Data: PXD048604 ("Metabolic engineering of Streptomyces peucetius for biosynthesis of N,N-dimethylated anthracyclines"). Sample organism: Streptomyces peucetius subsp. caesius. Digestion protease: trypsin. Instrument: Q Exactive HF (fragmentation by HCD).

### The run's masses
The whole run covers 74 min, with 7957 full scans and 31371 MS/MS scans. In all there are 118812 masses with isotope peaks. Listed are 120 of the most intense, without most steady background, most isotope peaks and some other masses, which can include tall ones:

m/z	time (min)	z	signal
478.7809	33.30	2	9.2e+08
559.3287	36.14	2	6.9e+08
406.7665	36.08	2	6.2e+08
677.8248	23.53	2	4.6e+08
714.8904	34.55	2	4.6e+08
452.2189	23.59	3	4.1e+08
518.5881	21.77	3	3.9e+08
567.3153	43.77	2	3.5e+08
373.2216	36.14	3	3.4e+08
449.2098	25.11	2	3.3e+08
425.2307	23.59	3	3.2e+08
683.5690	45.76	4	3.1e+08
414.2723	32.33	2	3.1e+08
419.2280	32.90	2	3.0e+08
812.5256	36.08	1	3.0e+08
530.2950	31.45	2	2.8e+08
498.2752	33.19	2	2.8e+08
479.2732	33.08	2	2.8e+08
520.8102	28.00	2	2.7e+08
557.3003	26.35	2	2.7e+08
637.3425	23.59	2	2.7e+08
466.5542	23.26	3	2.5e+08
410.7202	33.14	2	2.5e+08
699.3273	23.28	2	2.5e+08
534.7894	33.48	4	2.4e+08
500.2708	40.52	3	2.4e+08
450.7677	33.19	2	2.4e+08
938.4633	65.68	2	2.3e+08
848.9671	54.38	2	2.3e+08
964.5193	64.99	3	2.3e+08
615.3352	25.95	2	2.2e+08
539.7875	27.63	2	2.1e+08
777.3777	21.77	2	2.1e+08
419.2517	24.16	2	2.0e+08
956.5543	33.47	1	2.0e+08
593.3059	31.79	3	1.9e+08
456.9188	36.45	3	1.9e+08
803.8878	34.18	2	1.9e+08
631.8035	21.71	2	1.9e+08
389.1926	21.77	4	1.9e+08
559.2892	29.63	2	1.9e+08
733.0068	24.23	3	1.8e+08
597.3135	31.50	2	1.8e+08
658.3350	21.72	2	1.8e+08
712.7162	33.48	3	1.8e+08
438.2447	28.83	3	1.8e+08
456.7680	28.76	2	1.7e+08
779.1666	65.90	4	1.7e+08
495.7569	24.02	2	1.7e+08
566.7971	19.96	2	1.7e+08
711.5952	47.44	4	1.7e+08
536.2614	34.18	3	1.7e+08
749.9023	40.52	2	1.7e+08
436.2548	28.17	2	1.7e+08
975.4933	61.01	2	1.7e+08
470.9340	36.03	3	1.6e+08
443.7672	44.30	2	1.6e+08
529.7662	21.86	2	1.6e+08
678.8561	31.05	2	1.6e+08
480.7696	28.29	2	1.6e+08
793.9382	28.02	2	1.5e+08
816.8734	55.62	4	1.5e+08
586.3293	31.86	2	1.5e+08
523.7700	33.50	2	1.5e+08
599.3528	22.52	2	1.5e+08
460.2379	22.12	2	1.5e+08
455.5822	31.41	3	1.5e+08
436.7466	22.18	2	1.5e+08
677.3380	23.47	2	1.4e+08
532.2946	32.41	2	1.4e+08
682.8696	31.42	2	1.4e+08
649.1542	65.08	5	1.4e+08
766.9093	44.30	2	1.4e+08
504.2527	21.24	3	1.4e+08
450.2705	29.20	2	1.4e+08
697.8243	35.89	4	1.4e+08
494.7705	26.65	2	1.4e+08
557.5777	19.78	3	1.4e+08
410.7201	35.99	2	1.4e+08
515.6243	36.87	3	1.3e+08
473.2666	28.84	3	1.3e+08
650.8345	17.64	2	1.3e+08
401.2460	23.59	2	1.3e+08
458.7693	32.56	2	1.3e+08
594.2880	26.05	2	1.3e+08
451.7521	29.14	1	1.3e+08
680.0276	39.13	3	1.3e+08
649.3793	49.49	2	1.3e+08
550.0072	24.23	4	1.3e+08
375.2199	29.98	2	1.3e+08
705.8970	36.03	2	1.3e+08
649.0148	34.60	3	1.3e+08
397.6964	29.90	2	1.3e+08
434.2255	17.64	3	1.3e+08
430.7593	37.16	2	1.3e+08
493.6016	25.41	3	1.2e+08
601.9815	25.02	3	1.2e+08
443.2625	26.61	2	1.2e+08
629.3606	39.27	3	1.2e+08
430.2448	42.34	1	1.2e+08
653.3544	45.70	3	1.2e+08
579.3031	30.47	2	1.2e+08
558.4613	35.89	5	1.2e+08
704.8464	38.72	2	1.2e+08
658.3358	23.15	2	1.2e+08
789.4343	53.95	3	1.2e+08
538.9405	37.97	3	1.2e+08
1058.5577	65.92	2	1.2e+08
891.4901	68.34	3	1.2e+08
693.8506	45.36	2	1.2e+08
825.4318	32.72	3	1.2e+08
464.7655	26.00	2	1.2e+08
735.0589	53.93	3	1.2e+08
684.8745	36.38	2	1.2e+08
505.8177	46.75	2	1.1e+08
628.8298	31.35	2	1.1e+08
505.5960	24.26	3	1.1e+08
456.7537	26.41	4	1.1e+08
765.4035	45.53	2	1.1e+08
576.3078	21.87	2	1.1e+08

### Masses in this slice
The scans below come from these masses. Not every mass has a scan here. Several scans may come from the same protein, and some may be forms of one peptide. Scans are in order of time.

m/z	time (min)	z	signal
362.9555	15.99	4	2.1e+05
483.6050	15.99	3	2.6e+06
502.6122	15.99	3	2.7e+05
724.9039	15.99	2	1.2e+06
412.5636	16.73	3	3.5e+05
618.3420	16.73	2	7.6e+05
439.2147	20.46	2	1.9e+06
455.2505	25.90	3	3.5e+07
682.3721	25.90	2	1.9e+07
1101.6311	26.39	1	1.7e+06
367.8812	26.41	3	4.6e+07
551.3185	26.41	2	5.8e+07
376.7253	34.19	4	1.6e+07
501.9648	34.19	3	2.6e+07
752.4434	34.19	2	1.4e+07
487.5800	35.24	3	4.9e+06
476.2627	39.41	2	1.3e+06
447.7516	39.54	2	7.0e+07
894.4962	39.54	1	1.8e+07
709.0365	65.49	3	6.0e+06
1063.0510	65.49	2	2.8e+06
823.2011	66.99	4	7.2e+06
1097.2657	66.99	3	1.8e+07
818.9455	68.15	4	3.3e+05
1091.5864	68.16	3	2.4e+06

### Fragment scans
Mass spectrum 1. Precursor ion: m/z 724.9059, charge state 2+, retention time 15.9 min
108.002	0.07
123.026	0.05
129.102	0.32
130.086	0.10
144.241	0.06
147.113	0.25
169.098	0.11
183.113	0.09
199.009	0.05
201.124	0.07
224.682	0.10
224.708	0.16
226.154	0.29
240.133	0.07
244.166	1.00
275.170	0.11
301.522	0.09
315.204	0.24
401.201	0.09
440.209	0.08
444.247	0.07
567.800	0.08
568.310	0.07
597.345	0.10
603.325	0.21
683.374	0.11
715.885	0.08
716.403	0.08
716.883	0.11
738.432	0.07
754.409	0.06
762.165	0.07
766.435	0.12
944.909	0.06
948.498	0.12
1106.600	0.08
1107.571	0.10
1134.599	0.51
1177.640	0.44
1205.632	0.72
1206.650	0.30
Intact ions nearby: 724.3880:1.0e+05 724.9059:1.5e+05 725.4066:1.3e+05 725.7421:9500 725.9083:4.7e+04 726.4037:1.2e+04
Assignment: GRKPQQAPAAEAPK
Est. probability: 99%
Could also be: none found
Matched peaks:
129.10	y1-18
130.09	y1-17
147.11	y1
169.10	internal-AP
226.15	y2-18
240.13	internal-APA
244.17	y2
315.20	y3
444.25	y4
567.80	b11^2
568.31	y6-18
603.33	b12^2
683.37	y7
715.89	precursor-18^2
738.43	a7
754.41	y8
766.44	b7
1106.60	a11
1107.57	y11
1134.60	b11
1177.64	a12
1205.63	b12

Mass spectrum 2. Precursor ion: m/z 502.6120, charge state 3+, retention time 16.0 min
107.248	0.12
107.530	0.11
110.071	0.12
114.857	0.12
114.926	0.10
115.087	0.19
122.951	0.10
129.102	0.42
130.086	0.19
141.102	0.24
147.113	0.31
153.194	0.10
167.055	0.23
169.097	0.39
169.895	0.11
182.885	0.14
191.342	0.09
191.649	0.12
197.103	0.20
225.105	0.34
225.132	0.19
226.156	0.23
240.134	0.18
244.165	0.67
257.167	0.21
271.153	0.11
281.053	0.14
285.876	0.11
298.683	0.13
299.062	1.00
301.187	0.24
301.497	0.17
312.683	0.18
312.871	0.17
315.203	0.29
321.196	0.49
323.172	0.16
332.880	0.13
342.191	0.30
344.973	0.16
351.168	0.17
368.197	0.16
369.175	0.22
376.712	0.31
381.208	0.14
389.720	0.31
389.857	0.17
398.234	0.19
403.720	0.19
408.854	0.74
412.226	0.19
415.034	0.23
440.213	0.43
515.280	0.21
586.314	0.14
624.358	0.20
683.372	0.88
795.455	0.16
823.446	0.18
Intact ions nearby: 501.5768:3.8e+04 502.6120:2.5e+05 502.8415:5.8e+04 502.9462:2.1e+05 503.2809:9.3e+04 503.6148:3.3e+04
Assignment: (+57.02)-GRKPQQAPAAEAPK
Est. probability: 40%
Could also be: GRK(+57.02)PQQAPAAEAPK - 25%; none of these - 35%
The peaks do not settle the modification site.
Matched peaks, assuming the first:
129.10	y1-18
130.09	y1-17
147.11	y1
226.16	y2-18
240.13	internal-APA
244.17	y2
271.15	b2
312.68	b5^2
315.20	y3
342.19	y7^2
368.20	b6-17^2
369.18	internal-PAAE
376.71	b6^2
403.72	b7-17^2
412.23	b7^2
440.21	internal-PAAEA
515.28	y5
586.31	y6
624.36	b5
683.37	y7
795.46	a7
823.45	b7

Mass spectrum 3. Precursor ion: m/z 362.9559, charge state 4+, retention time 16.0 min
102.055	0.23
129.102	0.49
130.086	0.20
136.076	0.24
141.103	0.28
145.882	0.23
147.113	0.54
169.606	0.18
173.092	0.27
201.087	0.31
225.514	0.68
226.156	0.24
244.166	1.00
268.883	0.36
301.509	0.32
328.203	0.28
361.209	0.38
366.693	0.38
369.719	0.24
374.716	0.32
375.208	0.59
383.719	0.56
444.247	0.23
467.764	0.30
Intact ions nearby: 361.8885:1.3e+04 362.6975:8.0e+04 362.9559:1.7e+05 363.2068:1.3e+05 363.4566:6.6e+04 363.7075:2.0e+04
Same neutral mass as scan 1, at another charge and at about the same time. Recurring here: scan 1's y1, y2 and y4.
Assignment: GRKPQQAPAAEAPK
Est. probability: 90%
Could also be: none found
Matched peaks:
102.06	immonium E
129.10	y1-18
130.09	y1-17
147.11	y1
173.09	internal-AE-28
201.09	internal-AE
226.16	y2-18
244.17	y2
374.72	b7-18^2
375.21	b7-17^2
383.72	b7^2
444.25	y4
467.76	b9^2

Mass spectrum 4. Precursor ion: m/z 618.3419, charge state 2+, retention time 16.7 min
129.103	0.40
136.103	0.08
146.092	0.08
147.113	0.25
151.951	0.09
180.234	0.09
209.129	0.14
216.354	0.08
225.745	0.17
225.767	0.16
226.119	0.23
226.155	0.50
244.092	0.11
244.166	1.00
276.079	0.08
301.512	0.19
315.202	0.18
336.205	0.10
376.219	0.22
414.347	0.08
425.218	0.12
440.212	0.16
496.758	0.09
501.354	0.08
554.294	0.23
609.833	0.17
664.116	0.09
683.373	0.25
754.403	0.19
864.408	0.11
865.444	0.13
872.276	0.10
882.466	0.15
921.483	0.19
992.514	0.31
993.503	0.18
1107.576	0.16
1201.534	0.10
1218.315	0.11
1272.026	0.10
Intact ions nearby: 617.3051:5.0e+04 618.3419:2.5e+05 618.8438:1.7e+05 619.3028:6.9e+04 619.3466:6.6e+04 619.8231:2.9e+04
Relative to scan 1, this peptide measures about 213.13 Da lighter. The peaks in common include that scan's y1, y2, y3, y7, y8 and y11. Shifted by that mass, divided by the ion's charge: scan 1's b11 to 921.48 (b9 here), b12 to 992.51 (b10 here), b12^2 to 496.76 (b10^2 here).
Assignment: KPQQAPAAEAPK
Est. probability: 99%
Could also be: none found
Matched peaks:
129.10	y1-18
147.11	y1
209.13	b2-17
226.12	internal-PQ
226.16	b2
244.17	y2
315.20	y3
336.21	b3-18
440.21	internal-PAAEA
496.76	b10^2
554.29	y11^2
609.83	precursor-17^2
683.37	y7
754.40	y8
865.44	y9-17
882.47	y9
921.48	b9
992.51	b10
993.50	y10-17
1107.58	y11

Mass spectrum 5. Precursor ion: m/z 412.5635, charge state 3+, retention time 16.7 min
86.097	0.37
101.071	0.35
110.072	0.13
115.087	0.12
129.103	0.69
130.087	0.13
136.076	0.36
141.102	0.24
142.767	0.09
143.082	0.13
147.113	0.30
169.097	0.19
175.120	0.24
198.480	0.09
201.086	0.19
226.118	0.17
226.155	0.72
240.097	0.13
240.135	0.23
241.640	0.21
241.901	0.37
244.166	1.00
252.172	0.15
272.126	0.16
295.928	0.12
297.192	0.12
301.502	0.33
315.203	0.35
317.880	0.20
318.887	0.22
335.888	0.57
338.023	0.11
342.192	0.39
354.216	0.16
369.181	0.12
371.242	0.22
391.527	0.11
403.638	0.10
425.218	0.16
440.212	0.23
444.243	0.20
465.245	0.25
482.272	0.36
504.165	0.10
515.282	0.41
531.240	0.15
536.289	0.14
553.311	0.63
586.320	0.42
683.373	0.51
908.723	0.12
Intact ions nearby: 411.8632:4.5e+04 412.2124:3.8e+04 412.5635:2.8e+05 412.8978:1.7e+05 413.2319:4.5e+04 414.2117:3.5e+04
Same neutral mass as scan 4, in a different charge state and at about the same time. Shared peaks include that scan's b2, y1, y2, y3 and y7.
Assignment: KPQQAPAAEAPK
Est. probability: 99%
Could also be: none found
Matched peaks:
101.07	immonium Q
115.09	internal-AA-28
129.10	y1-18
130.09	y1-17
143.08	internal-AA
147.11	y1
169.10	b3-17^2
201.09	internal-AE
226.12	internal-PQ
226.16	b2
240.14	internal-APA
241.64	b4^2
244.17	y2
272.13	internal-AAE
297.19	y3-18
315.20	y3
342.19	y7^2
354.22	b3
425.22	internal-PQQA
440.21	internal-PAAEA
444.24	y4
465.25	b4-17
482.27	b4
515.28	y5
553.31	b5
586.32	y6
683.37	y7

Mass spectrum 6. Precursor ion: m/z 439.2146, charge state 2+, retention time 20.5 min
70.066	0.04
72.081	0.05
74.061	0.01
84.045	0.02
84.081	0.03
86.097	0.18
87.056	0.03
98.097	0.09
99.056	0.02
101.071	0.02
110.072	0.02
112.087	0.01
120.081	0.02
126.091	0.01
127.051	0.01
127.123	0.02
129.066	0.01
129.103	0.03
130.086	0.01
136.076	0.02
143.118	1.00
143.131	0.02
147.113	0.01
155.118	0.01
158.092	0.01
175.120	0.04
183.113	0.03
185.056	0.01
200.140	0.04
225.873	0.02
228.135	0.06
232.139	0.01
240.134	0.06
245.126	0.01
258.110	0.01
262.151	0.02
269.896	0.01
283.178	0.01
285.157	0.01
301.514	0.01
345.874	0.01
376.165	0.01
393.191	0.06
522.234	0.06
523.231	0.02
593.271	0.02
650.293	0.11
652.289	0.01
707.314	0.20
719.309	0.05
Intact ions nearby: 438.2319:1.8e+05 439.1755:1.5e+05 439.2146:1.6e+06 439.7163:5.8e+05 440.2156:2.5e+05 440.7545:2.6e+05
Assignment: (+57.02)-LGGAEMSR
Est. probability: 90%
Could also be: none found
Matched peaks:
84.05	immonium E-18
86.10	immonium L/I
101.07	internal-GA-28
112.09	immonium R-17
129.07	internal-GA
143.12	a1
158.09	y1-17
175.12	y1
200.14	a2
228.14	b2
245.13	y2-17
258.11	internal-GAE
262.15	y2
285.16	b3
376.17	y3-17
393.19	y3
522.23	y4
593.27	y5
650.29	y6
707.31	y7

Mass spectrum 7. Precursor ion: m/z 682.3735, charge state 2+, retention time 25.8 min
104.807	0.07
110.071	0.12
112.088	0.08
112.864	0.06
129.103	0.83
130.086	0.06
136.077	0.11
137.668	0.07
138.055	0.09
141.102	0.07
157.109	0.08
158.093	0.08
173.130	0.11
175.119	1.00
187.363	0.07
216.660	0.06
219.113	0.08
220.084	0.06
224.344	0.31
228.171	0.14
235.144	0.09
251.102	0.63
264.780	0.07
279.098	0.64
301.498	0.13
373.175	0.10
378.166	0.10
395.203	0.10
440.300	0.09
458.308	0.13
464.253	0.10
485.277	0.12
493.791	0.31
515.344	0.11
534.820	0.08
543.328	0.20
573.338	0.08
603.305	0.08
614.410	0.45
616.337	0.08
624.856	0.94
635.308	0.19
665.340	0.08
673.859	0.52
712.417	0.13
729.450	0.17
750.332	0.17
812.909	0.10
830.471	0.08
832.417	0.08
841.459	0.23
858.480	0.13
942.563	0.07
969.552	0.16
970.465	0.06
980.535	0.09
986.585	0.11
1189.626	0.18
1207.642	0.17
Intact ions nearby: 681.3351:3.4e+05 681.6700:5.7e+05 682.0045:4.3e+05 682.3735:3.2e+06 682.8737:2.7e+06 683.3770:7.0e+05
Assignment: DYVKEDVAIRR
Est. probability: 99%
Could also be: none found
Matched peaks:
112.09	immonium R-17
136.08	immonium Y
157.11	y1-18
158.09	y1-17
175.12	y1
228.17	internal-VK
251.10	a2
279.10	b2
373.18	internal-KED
378.17	b3
440.30	internal-VAIR
485.28	y8-17^2
493.79	y8^2
515.34	y4
534.82	y9-17^2
543.33	y9^2
614.41	y5
616.34	y10-17^2
624.86	y10^2
635.31	b5
673.86	precursor-17^2
712.42	y6-17
729.45	y6
750.33	b6
841.46	y7-17
858.48	y7
969.55	y8-17
986.59	y8
1189.63	b10

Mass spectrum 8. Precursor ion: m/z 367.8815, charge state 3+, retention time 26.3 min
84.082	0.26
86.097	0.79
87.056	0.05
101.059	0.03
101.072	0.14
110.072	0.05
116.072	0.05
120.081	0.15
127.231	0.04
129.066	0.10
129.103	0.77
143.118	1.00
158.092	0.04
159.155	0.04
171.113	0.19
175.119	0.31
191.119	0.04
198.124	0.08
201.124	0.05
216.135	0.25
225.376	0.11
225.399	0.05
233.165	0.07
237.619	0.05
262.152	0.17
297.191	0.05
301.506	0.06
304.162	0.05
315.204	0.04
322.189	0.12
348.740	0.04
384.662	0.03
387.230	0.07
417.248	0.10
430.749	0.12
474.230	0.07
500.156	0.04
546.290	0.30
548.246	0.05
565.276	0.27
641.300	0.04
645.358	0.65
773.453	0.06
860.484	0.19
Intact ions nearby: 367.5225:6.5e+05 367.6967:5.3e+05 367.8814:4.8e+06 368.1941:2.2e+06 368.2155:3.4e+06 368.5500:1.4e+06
Assignment: AGISKVEIER
Est. probability: 99%
Could also be: none found
Matched peaks:
84.08	immonium K-17
86.10	immonium L/I
101.07	a2
129.07	b2
143.12	internal-GI-28
158.09	y1-17
171.11	internal-GI
175.12	y1
198.12	internal-SK-18
201.12	internal-IS
216.14	internal-SK
297.19	internal-SKV-18
304.16	y2
315.20	internal-SKV
387.23	y6^2
417.25	y3
430.75	y7^2
546.29	y4
645.36	y5
773.45	y6
860.48	y7

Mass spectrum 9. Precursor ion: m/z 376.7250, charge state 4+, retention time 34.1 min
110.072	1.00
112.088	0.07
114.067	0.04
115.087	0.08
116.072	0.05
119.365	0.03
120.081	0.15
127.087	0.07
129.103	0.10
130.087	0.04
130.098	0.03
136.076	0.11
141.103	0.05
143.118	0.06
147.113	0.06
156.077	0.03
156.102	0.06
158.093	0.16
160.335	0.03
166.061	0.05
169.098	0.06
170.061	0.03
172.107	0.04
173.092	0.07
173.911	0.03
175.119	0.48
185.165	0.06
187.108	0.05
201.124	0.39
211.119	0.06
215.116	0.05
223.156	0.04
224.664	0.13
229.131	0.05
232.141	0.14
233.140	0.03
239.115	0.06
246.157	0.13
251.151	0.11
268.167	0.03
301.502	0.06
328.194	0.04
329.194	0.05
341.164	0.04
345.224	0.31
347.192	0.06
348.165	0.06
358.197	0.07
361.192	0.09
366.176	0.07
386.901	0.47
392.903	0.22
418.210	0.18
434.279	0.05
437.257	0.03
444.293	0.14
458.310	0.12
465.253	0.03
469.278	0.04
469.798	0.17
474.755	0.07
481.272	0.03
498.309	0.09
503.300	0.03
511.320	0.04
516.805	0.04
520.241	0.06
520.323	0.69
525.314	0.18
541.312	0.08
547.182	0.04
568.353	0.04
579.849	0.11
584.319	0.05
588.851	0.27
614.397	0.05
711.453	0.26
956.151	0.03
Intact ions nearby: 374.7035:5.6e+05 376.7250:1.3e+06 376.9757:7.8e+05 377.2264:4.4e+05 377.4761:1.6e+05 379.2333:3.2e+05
Assignment: VDIHTARPGIVIGR
Est. probability: 99%
Could also be: none found
Matched peaks:
110.07	immonium H
112.09	immonium R-17
158.09	y1-17
173.09	internal-TA
175.12	y1
187.11	a2
211.12	internal-HT-28
215.12	y2-17
223.16	internal-IH-28
232.14	y2
239.12	internal-HT
251.15	internal-IH
268.17	internal-PGI
328.19	y3-17
329.19	internal-TAR
345.22	y3
366.18	internal-DIH
392.90	y11^3
434.28	y8^2
444.29	y4
469.80	y9^2
511.32	y10-18^2
520.32	y10^2
579.85	y11-18^2
588.85	y11^2
614.40	y6
711.45	y7

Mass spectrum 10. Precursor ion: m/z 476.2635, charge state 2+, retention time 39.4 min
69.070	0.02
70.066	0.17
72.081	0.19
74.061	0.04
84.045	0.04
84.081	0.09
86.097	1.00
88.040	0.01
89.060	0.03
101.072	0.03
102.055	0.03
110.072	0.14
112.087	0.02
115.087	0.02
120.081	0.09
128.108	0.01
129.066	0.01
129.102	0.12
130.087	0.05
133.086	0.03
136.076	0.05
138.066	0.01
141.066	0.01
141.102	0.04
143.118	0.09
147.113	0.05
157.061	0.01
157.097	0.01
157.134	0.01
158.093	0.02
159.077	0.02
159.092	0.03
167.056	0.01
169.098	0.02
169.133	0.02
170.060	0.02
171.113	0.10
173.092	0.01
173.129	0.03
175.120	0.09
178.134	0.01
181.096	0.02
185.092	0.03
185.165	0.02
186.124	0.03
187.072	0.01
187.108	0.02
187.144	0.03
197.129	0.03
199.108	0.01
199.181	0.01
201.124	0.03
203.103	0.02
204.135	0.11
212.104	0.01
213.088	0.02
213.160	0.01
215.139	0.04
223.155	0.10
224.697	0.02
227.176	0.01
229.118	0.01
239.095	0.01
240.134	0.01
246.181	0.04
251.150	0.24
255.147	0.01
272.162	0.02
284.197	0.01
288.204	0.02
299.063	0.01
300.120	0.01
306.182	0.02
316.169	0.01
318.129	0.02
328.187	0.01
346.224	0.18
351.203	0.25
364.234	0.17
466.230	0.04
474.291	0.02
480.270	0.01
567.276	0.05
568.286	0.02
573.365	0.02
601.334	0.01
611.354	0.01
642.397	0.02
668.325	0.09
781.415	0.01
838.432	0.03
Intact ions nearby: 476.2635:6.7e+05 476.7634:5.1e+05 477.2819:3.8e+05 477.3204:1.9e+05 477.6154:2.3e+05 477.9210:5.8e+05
Assignment: LGITTDFK(+57.02)
Est. probability: 65%
Could also be: none of these - 35%
Matched peaks:
74.06	immonium T
86.10	immonium L/I
88.04	immonium D
120.08	immonium F
143.12	a2
171.11	b2
186.12	y1-18
187.11	y1-17
204.14	y1
272.16	internal-GIT
284.20	b3
300.12	internal-TTD-18
318.13	internal-TTD
351.20	y2
466.23	y3
567.28	y4
668.33	y5
781.42	y6
838.43	y7

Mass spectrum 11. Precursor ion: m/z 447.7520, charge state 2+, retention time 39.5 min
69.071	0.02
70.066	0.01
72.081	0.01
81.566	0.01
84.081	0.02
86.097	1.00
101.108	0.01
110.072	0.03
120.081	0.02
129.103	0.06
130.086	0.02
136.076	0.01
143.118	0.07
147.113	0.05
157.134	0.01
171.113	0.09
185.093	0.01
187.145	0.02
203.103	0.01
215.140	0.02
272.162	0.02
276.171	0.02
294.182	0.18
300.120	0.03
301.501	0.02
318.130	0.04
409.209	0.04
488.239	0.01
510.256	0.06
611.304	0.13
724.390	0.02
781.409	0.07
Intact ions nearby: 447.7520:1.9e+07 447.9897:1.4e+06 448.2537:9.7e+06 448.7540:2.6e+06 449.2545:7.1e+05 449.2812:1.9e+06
Assignment: LGITTDFK
Est. probability: 99%
Could also be: none found
Matched peaks:
84.08	immonium K-17
86.10	immonium L/I
101.11	immonium K
120.08	immonium F
129.10	y1-18
130.09	y1-17
143.12	a2
147.11	y1
171.11	b2
185.09	internal-TT-18
187.15	internal-IT-28
203.10	internal-TT
215.14	internal-IT
272.16	internal-GIT
276.17	y2-18
294.18	y2
300.12	internal-TTD-18
318.13	internal-TTD
409.21	y3
510.26	y4
611.30	y5
724.39	y6
781.41	y7

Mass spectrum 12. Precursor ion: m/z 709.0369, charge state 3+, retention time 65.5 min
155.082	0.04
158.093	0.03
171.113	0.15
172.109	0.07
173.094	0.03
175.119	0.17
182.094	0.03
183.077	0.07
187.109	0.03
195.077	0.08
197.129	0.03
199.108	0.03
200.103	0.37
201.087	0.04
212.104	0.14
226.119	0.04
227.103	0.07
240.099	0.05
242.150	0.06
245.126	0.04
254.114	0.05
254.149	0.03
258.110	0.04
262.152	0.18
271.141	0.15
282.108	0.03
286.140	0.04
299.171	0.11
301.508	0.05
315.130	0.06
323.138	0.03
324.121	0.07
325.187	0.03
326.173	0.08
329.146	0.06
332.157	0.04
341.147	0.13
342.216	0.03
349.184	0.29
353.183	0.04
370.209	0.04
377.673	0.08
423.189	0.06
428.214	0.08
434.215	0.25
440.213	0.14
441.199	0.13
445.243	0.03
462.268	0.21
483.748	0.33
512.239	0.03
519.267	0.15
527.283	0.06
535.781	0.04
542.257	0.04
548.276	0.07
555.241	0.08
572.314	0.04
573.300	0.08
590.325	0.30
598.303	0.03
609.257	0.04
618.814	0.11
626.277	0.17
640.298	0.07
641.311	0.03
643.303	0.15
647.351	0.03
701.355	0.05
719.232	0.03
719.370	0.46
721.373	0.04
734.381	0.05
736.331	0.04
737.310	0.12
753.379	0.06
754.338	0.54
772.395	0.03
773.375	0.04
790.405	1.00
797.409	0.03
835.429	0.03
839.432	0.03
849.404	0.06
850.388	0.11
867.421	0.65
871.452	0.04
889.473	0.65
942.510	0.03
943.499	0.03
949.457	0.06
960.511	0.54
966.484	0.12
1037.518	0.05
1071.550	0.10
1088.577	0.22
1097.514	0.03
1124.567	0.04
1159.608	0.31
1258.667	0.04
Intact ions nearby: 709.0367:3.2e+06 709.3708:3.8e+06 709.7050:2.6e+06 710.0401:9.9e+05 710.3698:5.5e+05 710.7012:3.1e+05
Assignment: NPEVDAQLVAQAVAEQLSSR
Est. probability: 99%
Could also be: none found
Matched peaks:
158.09	y1-17
171.11	internal-VA
172.11	internal-AQ-28
173.09	internal-AE-28
175.12	y1
183.08	internal-AE-18
195.08	b2-17
199.11	internal-PE-28
200.10	internal-AQ
201.09	internal-AE
212.10	b2
227.10	internal-PE
240.10	internal-EQ-18
242.15	internal-QL
245.13	y2-17
258.11	internal-EQ
262.15	y2
271.14	internal-AQA
286.14	internal-VDA
299.17	internal-VAQ
315.13	internal-DAQ
323.14	b3-18
324.12	b3-17
326.17	internal-PEV
329.15	internal-AEQ
332.16	y3-17
341.15	b3
349.18	y3
370.21	internal-VAQA
423.19	b4-17
428.21	internal-DAQL
440.21	b4
441.20	internal-PEVD
445.24	y8^2
462.27	y4
512.24	internal-PEVDA
535.78	y10-18^2
555.24	b5
572.31	y5-18
573.30	y5-17
590.33	y5
609.26	b6-17
626.28	b6
640.30	internal-PEVDAQ
701.36	y6-18
719.37	y6
736.33	b7-18
737.31	b7-17
754.34	b7
772.40	y7-18
773.38	y7-17
790.41	y7
839.43	a8
849.40	b8-18
850.39	b8-17
867.42	b8
889.47	y8
942.51	y9-18
949.46	b9-17
960.51	y9
966.48	b9
1037.52	b10
1071.55	y10-17
1088.58	y10
1159.61	y11
1258.67	y12

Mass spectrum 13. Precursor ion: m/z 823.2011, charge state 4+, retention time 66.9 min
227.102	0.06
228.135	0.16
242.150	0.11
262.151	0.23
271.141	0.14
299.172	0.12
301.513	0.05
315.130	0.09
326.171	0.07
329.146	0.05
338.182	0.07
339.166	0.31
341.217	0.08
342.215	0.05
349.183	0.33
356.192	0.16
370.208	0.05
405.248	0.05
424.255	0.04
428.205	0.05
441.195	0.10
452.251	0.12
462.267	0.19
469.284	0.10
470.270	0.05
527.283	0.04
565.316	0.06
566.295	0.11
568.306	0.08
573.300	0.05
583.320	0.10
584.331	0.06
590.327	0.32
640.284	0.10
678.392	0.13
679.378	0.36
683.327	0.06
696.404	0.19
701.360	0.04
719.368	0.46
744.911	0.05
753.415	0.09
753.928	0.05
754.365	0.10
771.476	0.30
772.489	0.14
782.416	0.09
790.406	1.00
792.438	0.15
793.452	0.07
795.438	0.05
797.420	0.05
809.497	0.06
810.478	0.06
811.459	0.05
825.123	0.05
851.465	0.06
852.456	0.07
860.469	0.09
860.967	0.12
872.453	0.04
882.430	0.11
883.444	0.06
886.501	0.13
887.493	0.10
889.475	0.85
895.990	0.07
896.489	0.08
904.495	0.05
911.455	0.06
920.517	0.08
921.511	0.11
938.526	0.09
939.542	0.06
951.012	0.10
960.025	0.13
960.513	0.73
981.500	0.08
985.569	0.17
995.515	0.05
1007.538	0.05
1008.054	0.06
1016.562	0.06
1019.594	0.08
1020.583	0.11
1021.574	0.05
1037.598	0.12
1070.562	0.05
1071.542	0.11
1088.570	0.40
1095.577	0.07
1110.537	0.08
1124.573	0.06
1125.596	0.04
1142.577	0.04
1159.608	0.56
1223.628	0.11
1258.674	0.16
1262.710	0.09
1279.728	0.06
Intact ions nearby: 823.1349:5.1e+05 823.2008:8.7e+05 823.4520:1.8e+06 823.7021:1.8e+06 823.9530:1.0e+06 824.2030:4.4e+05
Relative to scan 12, the neutral mass is about 1164.69 Da heavier. Shared peaks include that scan's y5, y6, y7, y8, y9, y10, y11 and y12.
Assignment: QVQLNILEVKNPEVDAQLVAQAVAEQLSSR
Est. probability: 99%
Could also be: none found
Matched peaks:
227.10	internal-PE
228.14	b2
242.15	internal-QL
262.15	y2
271.14	internal-AQA
299.17	internal-VAQ
315.13	internal-DAQ
326.17	internal-PEV
329.15	internal-AEQ
338.18	b3-18
339.17	b3-17
341.22	internal-VQL
342.22	internal-VKN
349.18	y3
356.19	b3
370.21	internal-VAQA
441.20	internal-PEVD
452.25	b4-17
462.27	y4
565.32	b5-18
566.30	b5-17
573.30	y5-17
583.32	b5
590.33	y5
678.39	b6-18
679.38	b6-17
696.40	b6
701.36	y6-18
719.37	y6
744.91	b13-17^2
753.42	b13^2
790.41	y7
851.47	b15-18^2
860.47	b15^2
860.97	b15^2 13C
872.45	y8-17
889.48	y8
895.99	b16^2
896.49	b16^2 13C
920.52	b8-18
921.51	b8-17
938.53	b8
951.01	b17-18^2
960.03	b17^2
960.51	y9
1008.05	b18-17^2
1016.56	b18^2
1019.59	b9-18
1037.60	b9
1070.56	y10-18
1071.54	y10-17
1088.57	y10
1142.58	y11-17
1159.61	y11
1258.67	y12
1262.71	b11-17
1279.73	b11

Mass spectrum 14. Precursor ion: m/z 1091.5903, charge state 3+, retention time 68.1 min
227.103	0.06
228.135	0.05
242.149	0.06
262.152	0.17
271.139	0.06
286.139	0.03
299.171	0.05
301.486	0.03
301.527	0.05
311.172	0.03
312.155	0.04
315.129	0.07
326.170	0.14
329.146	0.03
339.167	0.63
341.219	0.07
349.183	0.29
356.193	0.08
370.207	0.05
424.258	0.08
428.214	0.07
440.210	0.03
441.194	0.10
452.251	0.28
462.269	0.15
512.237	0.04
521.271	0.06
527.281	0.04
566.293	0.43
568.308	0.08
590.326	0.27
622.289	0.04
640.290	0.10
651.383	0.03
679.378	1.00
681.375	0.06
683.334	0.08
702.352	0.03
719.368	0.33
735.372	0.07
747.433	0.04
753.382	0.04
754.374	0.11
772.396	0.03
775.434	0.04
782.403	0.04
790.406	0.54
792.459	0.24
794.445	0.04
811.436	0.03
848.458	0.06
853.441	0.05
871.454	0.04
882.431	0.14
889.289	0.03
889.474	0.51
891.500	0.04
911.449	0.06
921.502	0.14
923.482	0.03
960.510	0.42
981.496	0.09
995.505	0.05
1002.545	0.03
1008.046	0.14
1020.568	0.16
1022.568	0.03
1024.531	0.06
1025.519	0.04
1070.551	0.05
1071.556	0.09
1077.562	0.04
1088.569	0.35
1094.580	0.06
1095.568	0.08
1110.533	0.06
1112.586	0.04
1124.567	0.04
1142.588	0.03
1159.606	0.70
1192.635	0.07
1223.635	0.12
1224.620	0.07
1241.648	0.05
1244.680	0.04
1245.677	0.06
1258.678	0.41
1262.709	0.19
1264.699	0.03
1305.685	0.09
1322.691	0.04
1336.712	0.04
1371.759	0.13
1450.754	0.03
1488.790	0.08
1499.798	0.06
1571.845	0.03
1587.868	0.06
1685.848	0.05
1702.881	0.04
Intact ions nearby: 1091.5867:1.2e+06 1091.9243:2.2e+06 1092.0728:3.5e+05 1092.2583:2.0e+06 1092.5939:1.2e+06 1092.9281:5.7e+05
Against scan 13, this peptide measures about 17.03 Da lighter. Shared peaks include scan 13's y5, y6, y7, y8, y9, y10, y11 and y12. Shifted by that mass: scan 13's b3 to 339.17, b5 to 566.29, b6 to 679.38, b8 to 921.50, b9 to 1020.57.
Assignment: (-17.03)-QVQLNILEVKNPEVDAQLVAQAVAEQLSSR
Est. probability: 99%
Could also be: none found
Matched peaks:
227.10	internal-PE
228.14	internal-VQ
242.15	internal-QL
262.15	y2
271.14	internal-AQA
286.14	internal-VDA
299.17	internal-VAQ
311.17	a3
315.13	internal-DAQ
326.17	internal-PEV
329.15	internal-AEQ
339.17	b3
341.22	internal-VQL
349.18	y3
356.19	internal-QLN
370.21	internal-VAQA
424.26	a4
428.21	internal-DAQL
440.21	internal-NPEV
452.25	b4
462.27	y4
512.24	internal-PEVDA
566.29	b5
590.33	y5
640.29	internal-PEVDAQ
651.38	a6
679.38	b6
719.37	y6
772.40	y7-18
775.43	b7-17
790.41	y7
792.46	b7
794.45	b14^2
871.45	y8-18
889.47	y8
921.50	b8
960.51	y9
1008.05	b18^2
1020.57	b9
1070.55	y10-18
1088.57	y10
1142.59	y11-17
1159.61	y11
1192.64	b22^2
1241.65	y12-17
1245.68	b11-17
1258.68	y12
1262.71	b11
1371.76	y13
1488.79	b13
1587.87	b14

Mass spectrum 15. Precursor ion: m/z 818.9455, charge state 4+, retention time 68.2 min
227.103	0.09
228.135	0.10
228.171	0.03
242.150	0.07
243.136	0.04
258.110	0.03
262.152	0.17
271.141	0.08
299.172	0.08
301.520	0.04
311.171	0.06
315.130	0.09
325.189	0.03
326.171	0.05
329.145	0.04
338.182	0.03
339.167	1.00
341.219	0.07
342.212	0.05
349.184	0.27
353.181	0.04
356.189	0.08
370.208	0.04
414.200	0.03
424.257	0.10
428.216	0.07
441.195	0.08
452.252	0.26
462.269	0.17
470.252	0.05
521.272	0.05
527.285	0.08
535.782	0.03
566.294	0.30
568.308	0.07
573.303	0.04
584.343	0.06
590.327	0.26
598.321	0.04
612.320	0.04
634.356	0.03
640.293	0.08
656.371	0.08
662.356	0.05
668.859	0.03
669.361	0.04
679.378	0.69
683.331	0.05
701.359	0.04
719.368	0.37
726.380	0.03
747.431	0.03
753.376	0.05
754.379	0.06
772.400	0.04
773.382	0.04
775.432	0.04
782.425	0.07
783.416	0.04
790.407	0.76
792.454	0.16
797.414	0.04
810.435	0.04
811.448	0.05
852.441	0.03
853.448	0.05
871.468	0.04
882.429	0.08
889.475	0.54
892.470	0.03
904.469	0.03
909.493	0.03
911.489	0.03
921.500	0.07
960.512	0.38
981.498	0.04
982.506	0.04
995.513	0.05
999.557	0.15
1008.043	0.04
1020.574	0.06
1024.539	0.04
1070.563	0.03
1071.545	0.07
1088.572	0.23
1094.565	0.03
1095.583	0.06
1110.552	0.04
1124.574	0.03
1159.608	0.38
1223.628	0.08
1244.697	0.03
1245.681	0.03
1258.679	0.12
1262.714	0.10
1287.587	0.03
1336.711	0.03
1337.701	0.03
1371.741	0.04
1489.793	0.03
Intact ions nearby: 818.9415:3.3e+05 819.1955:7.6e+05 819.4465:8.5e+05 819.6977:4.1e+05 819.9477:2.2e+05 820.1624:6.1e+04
Same neutral mass as scan 14, at another charge and at about the same time. The peaks in common include that scan's y5, y6, y7, y8, y9, y10, y11 and y12.
Assignment: (-17.03)-QVQLNILEVKNPEVDAQLVAQAVAEQLSSR
Est. probability: 99%
Could also be: none found
Matched peaks:
227.10	internal-PE
228.14	internal-VQ
228.17	internal-VK
242.15	internal-QL
243.14	internal-LE
258.11	internal-EQ
262.15	y2
271.14	internal-AQA
299.17	internal-VAQ
311.17	a3
315.13	internal-DAQ
326.17	internal-PEV
329.15	internal-AEQ
339.17	b3
341.22	internal-VQL
342.21	internal-VKN
349.18	y3
370.21	internal-VAQA
414.20	internal-VDAQ
424.26	a4
428.22	internal-DAQL
441.20	internal-PEVD
452.25	b4
462.27	y4
535.78	y10-18^2
566.29	b5
573.30	y5-17
590.33	y5
640.29	internal-PEVDAQ
662.36	b6-17
679.38	b6
701.36	y6-18
719.37	y6
772.40	y7-18
773.38	y7-17
775.43	b7-17
790.41	y7
871.47	y8-18
889.48	y8
921.50	b8
960.51	y9
1008.04	b18^2
1020.57	b9
1070.56	y10-18
1071.55	y10-17
1088.57	y10
1159.61	y11
1244.70	b11-18
1245.68	b11-17
1258.68	y12
1262.71	b11

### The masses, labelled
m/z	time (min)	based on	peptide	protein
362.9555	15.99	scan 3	GRKPQQAPAAEAPK	rpsC
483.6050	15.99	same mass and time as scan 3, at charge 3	GRKPQQAPAAEAPK	rpsC
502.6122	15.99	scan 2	(+57.02)-GRKPQQAPAAEAPK (only a guess)	rpsC, if the peptide is right
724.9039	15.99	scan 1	GRKPQQAPAAEAPK	rpsC
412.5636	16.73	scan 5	KPQQAPAAEAPK	rpsC
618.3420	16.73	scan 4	KPQQAPAAEAPK	rpsC
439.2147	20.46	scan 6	(+57.02)-LGGAEMSR	rpsC
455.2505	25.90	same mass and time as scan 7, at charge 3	DYVKEDVAIRR	rpsC
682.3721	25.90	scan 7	DYVKEDVAIRR	rpsC
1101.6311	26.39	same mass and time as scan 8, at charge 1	AGISKVEIER	rpsC
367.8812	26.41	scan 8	AGISKVEIER	rpsC
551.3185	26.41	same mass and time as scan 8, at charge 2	AGISKVEIER	rpsC
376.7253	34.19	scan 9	VDIHTARPGIVIGR	rpsC
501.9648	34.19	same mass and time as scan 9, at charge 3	VDIHTARPGIVIGR	rpsC
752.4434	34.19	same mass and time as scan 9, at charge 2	VDIHTARPGIVIGR	rpsC
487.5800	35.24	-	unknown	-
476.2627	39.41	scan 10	LGITTDFK(+57.02) (uncertain)	rpsC, if the peptide is right
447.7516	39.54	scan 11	LGITTDFK	rpsC
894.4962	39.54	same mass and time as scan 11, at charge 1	LGITTDFK	rpsC
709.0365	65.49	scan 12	NPEVDAQLVAQAVAEQLSSR	rpsC
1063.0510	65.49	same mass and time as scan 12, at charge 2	NPEVDAQLVAQAVAEQLSSR	rpsC
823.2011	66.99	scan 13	QVQLNILEVKNPEVDAQLVAQAVAEQLSSR	rpsC
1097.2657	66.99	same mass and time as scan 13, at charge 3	QVQLNILEVKNPEVDAQLVAQAVAEQLSSR	rpsC
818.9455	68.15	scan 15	(-17.03)-QVQLNILEVKNPEVDAQLVAQAVAEQLSSR	rpsC
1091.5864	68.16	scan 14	(-17.03)-QVQLNILEVKNPEVDAQLVAQAVAEQLSSR	rpsC

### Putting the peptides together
- Scans 1, 3, 4, 5, 6, 7, 8, 9, 11, 12, 13, 14 and 15: 9 peptides of Small ribosomal subunit protein uS3 (rpsC, A0ABY6ID65). These scans cover residues 12-19, 30-40, 49-58, 65-78, 97-126, 156-163 and 246-259 of its 276 residues. Scans 2 and 10 may belong here too.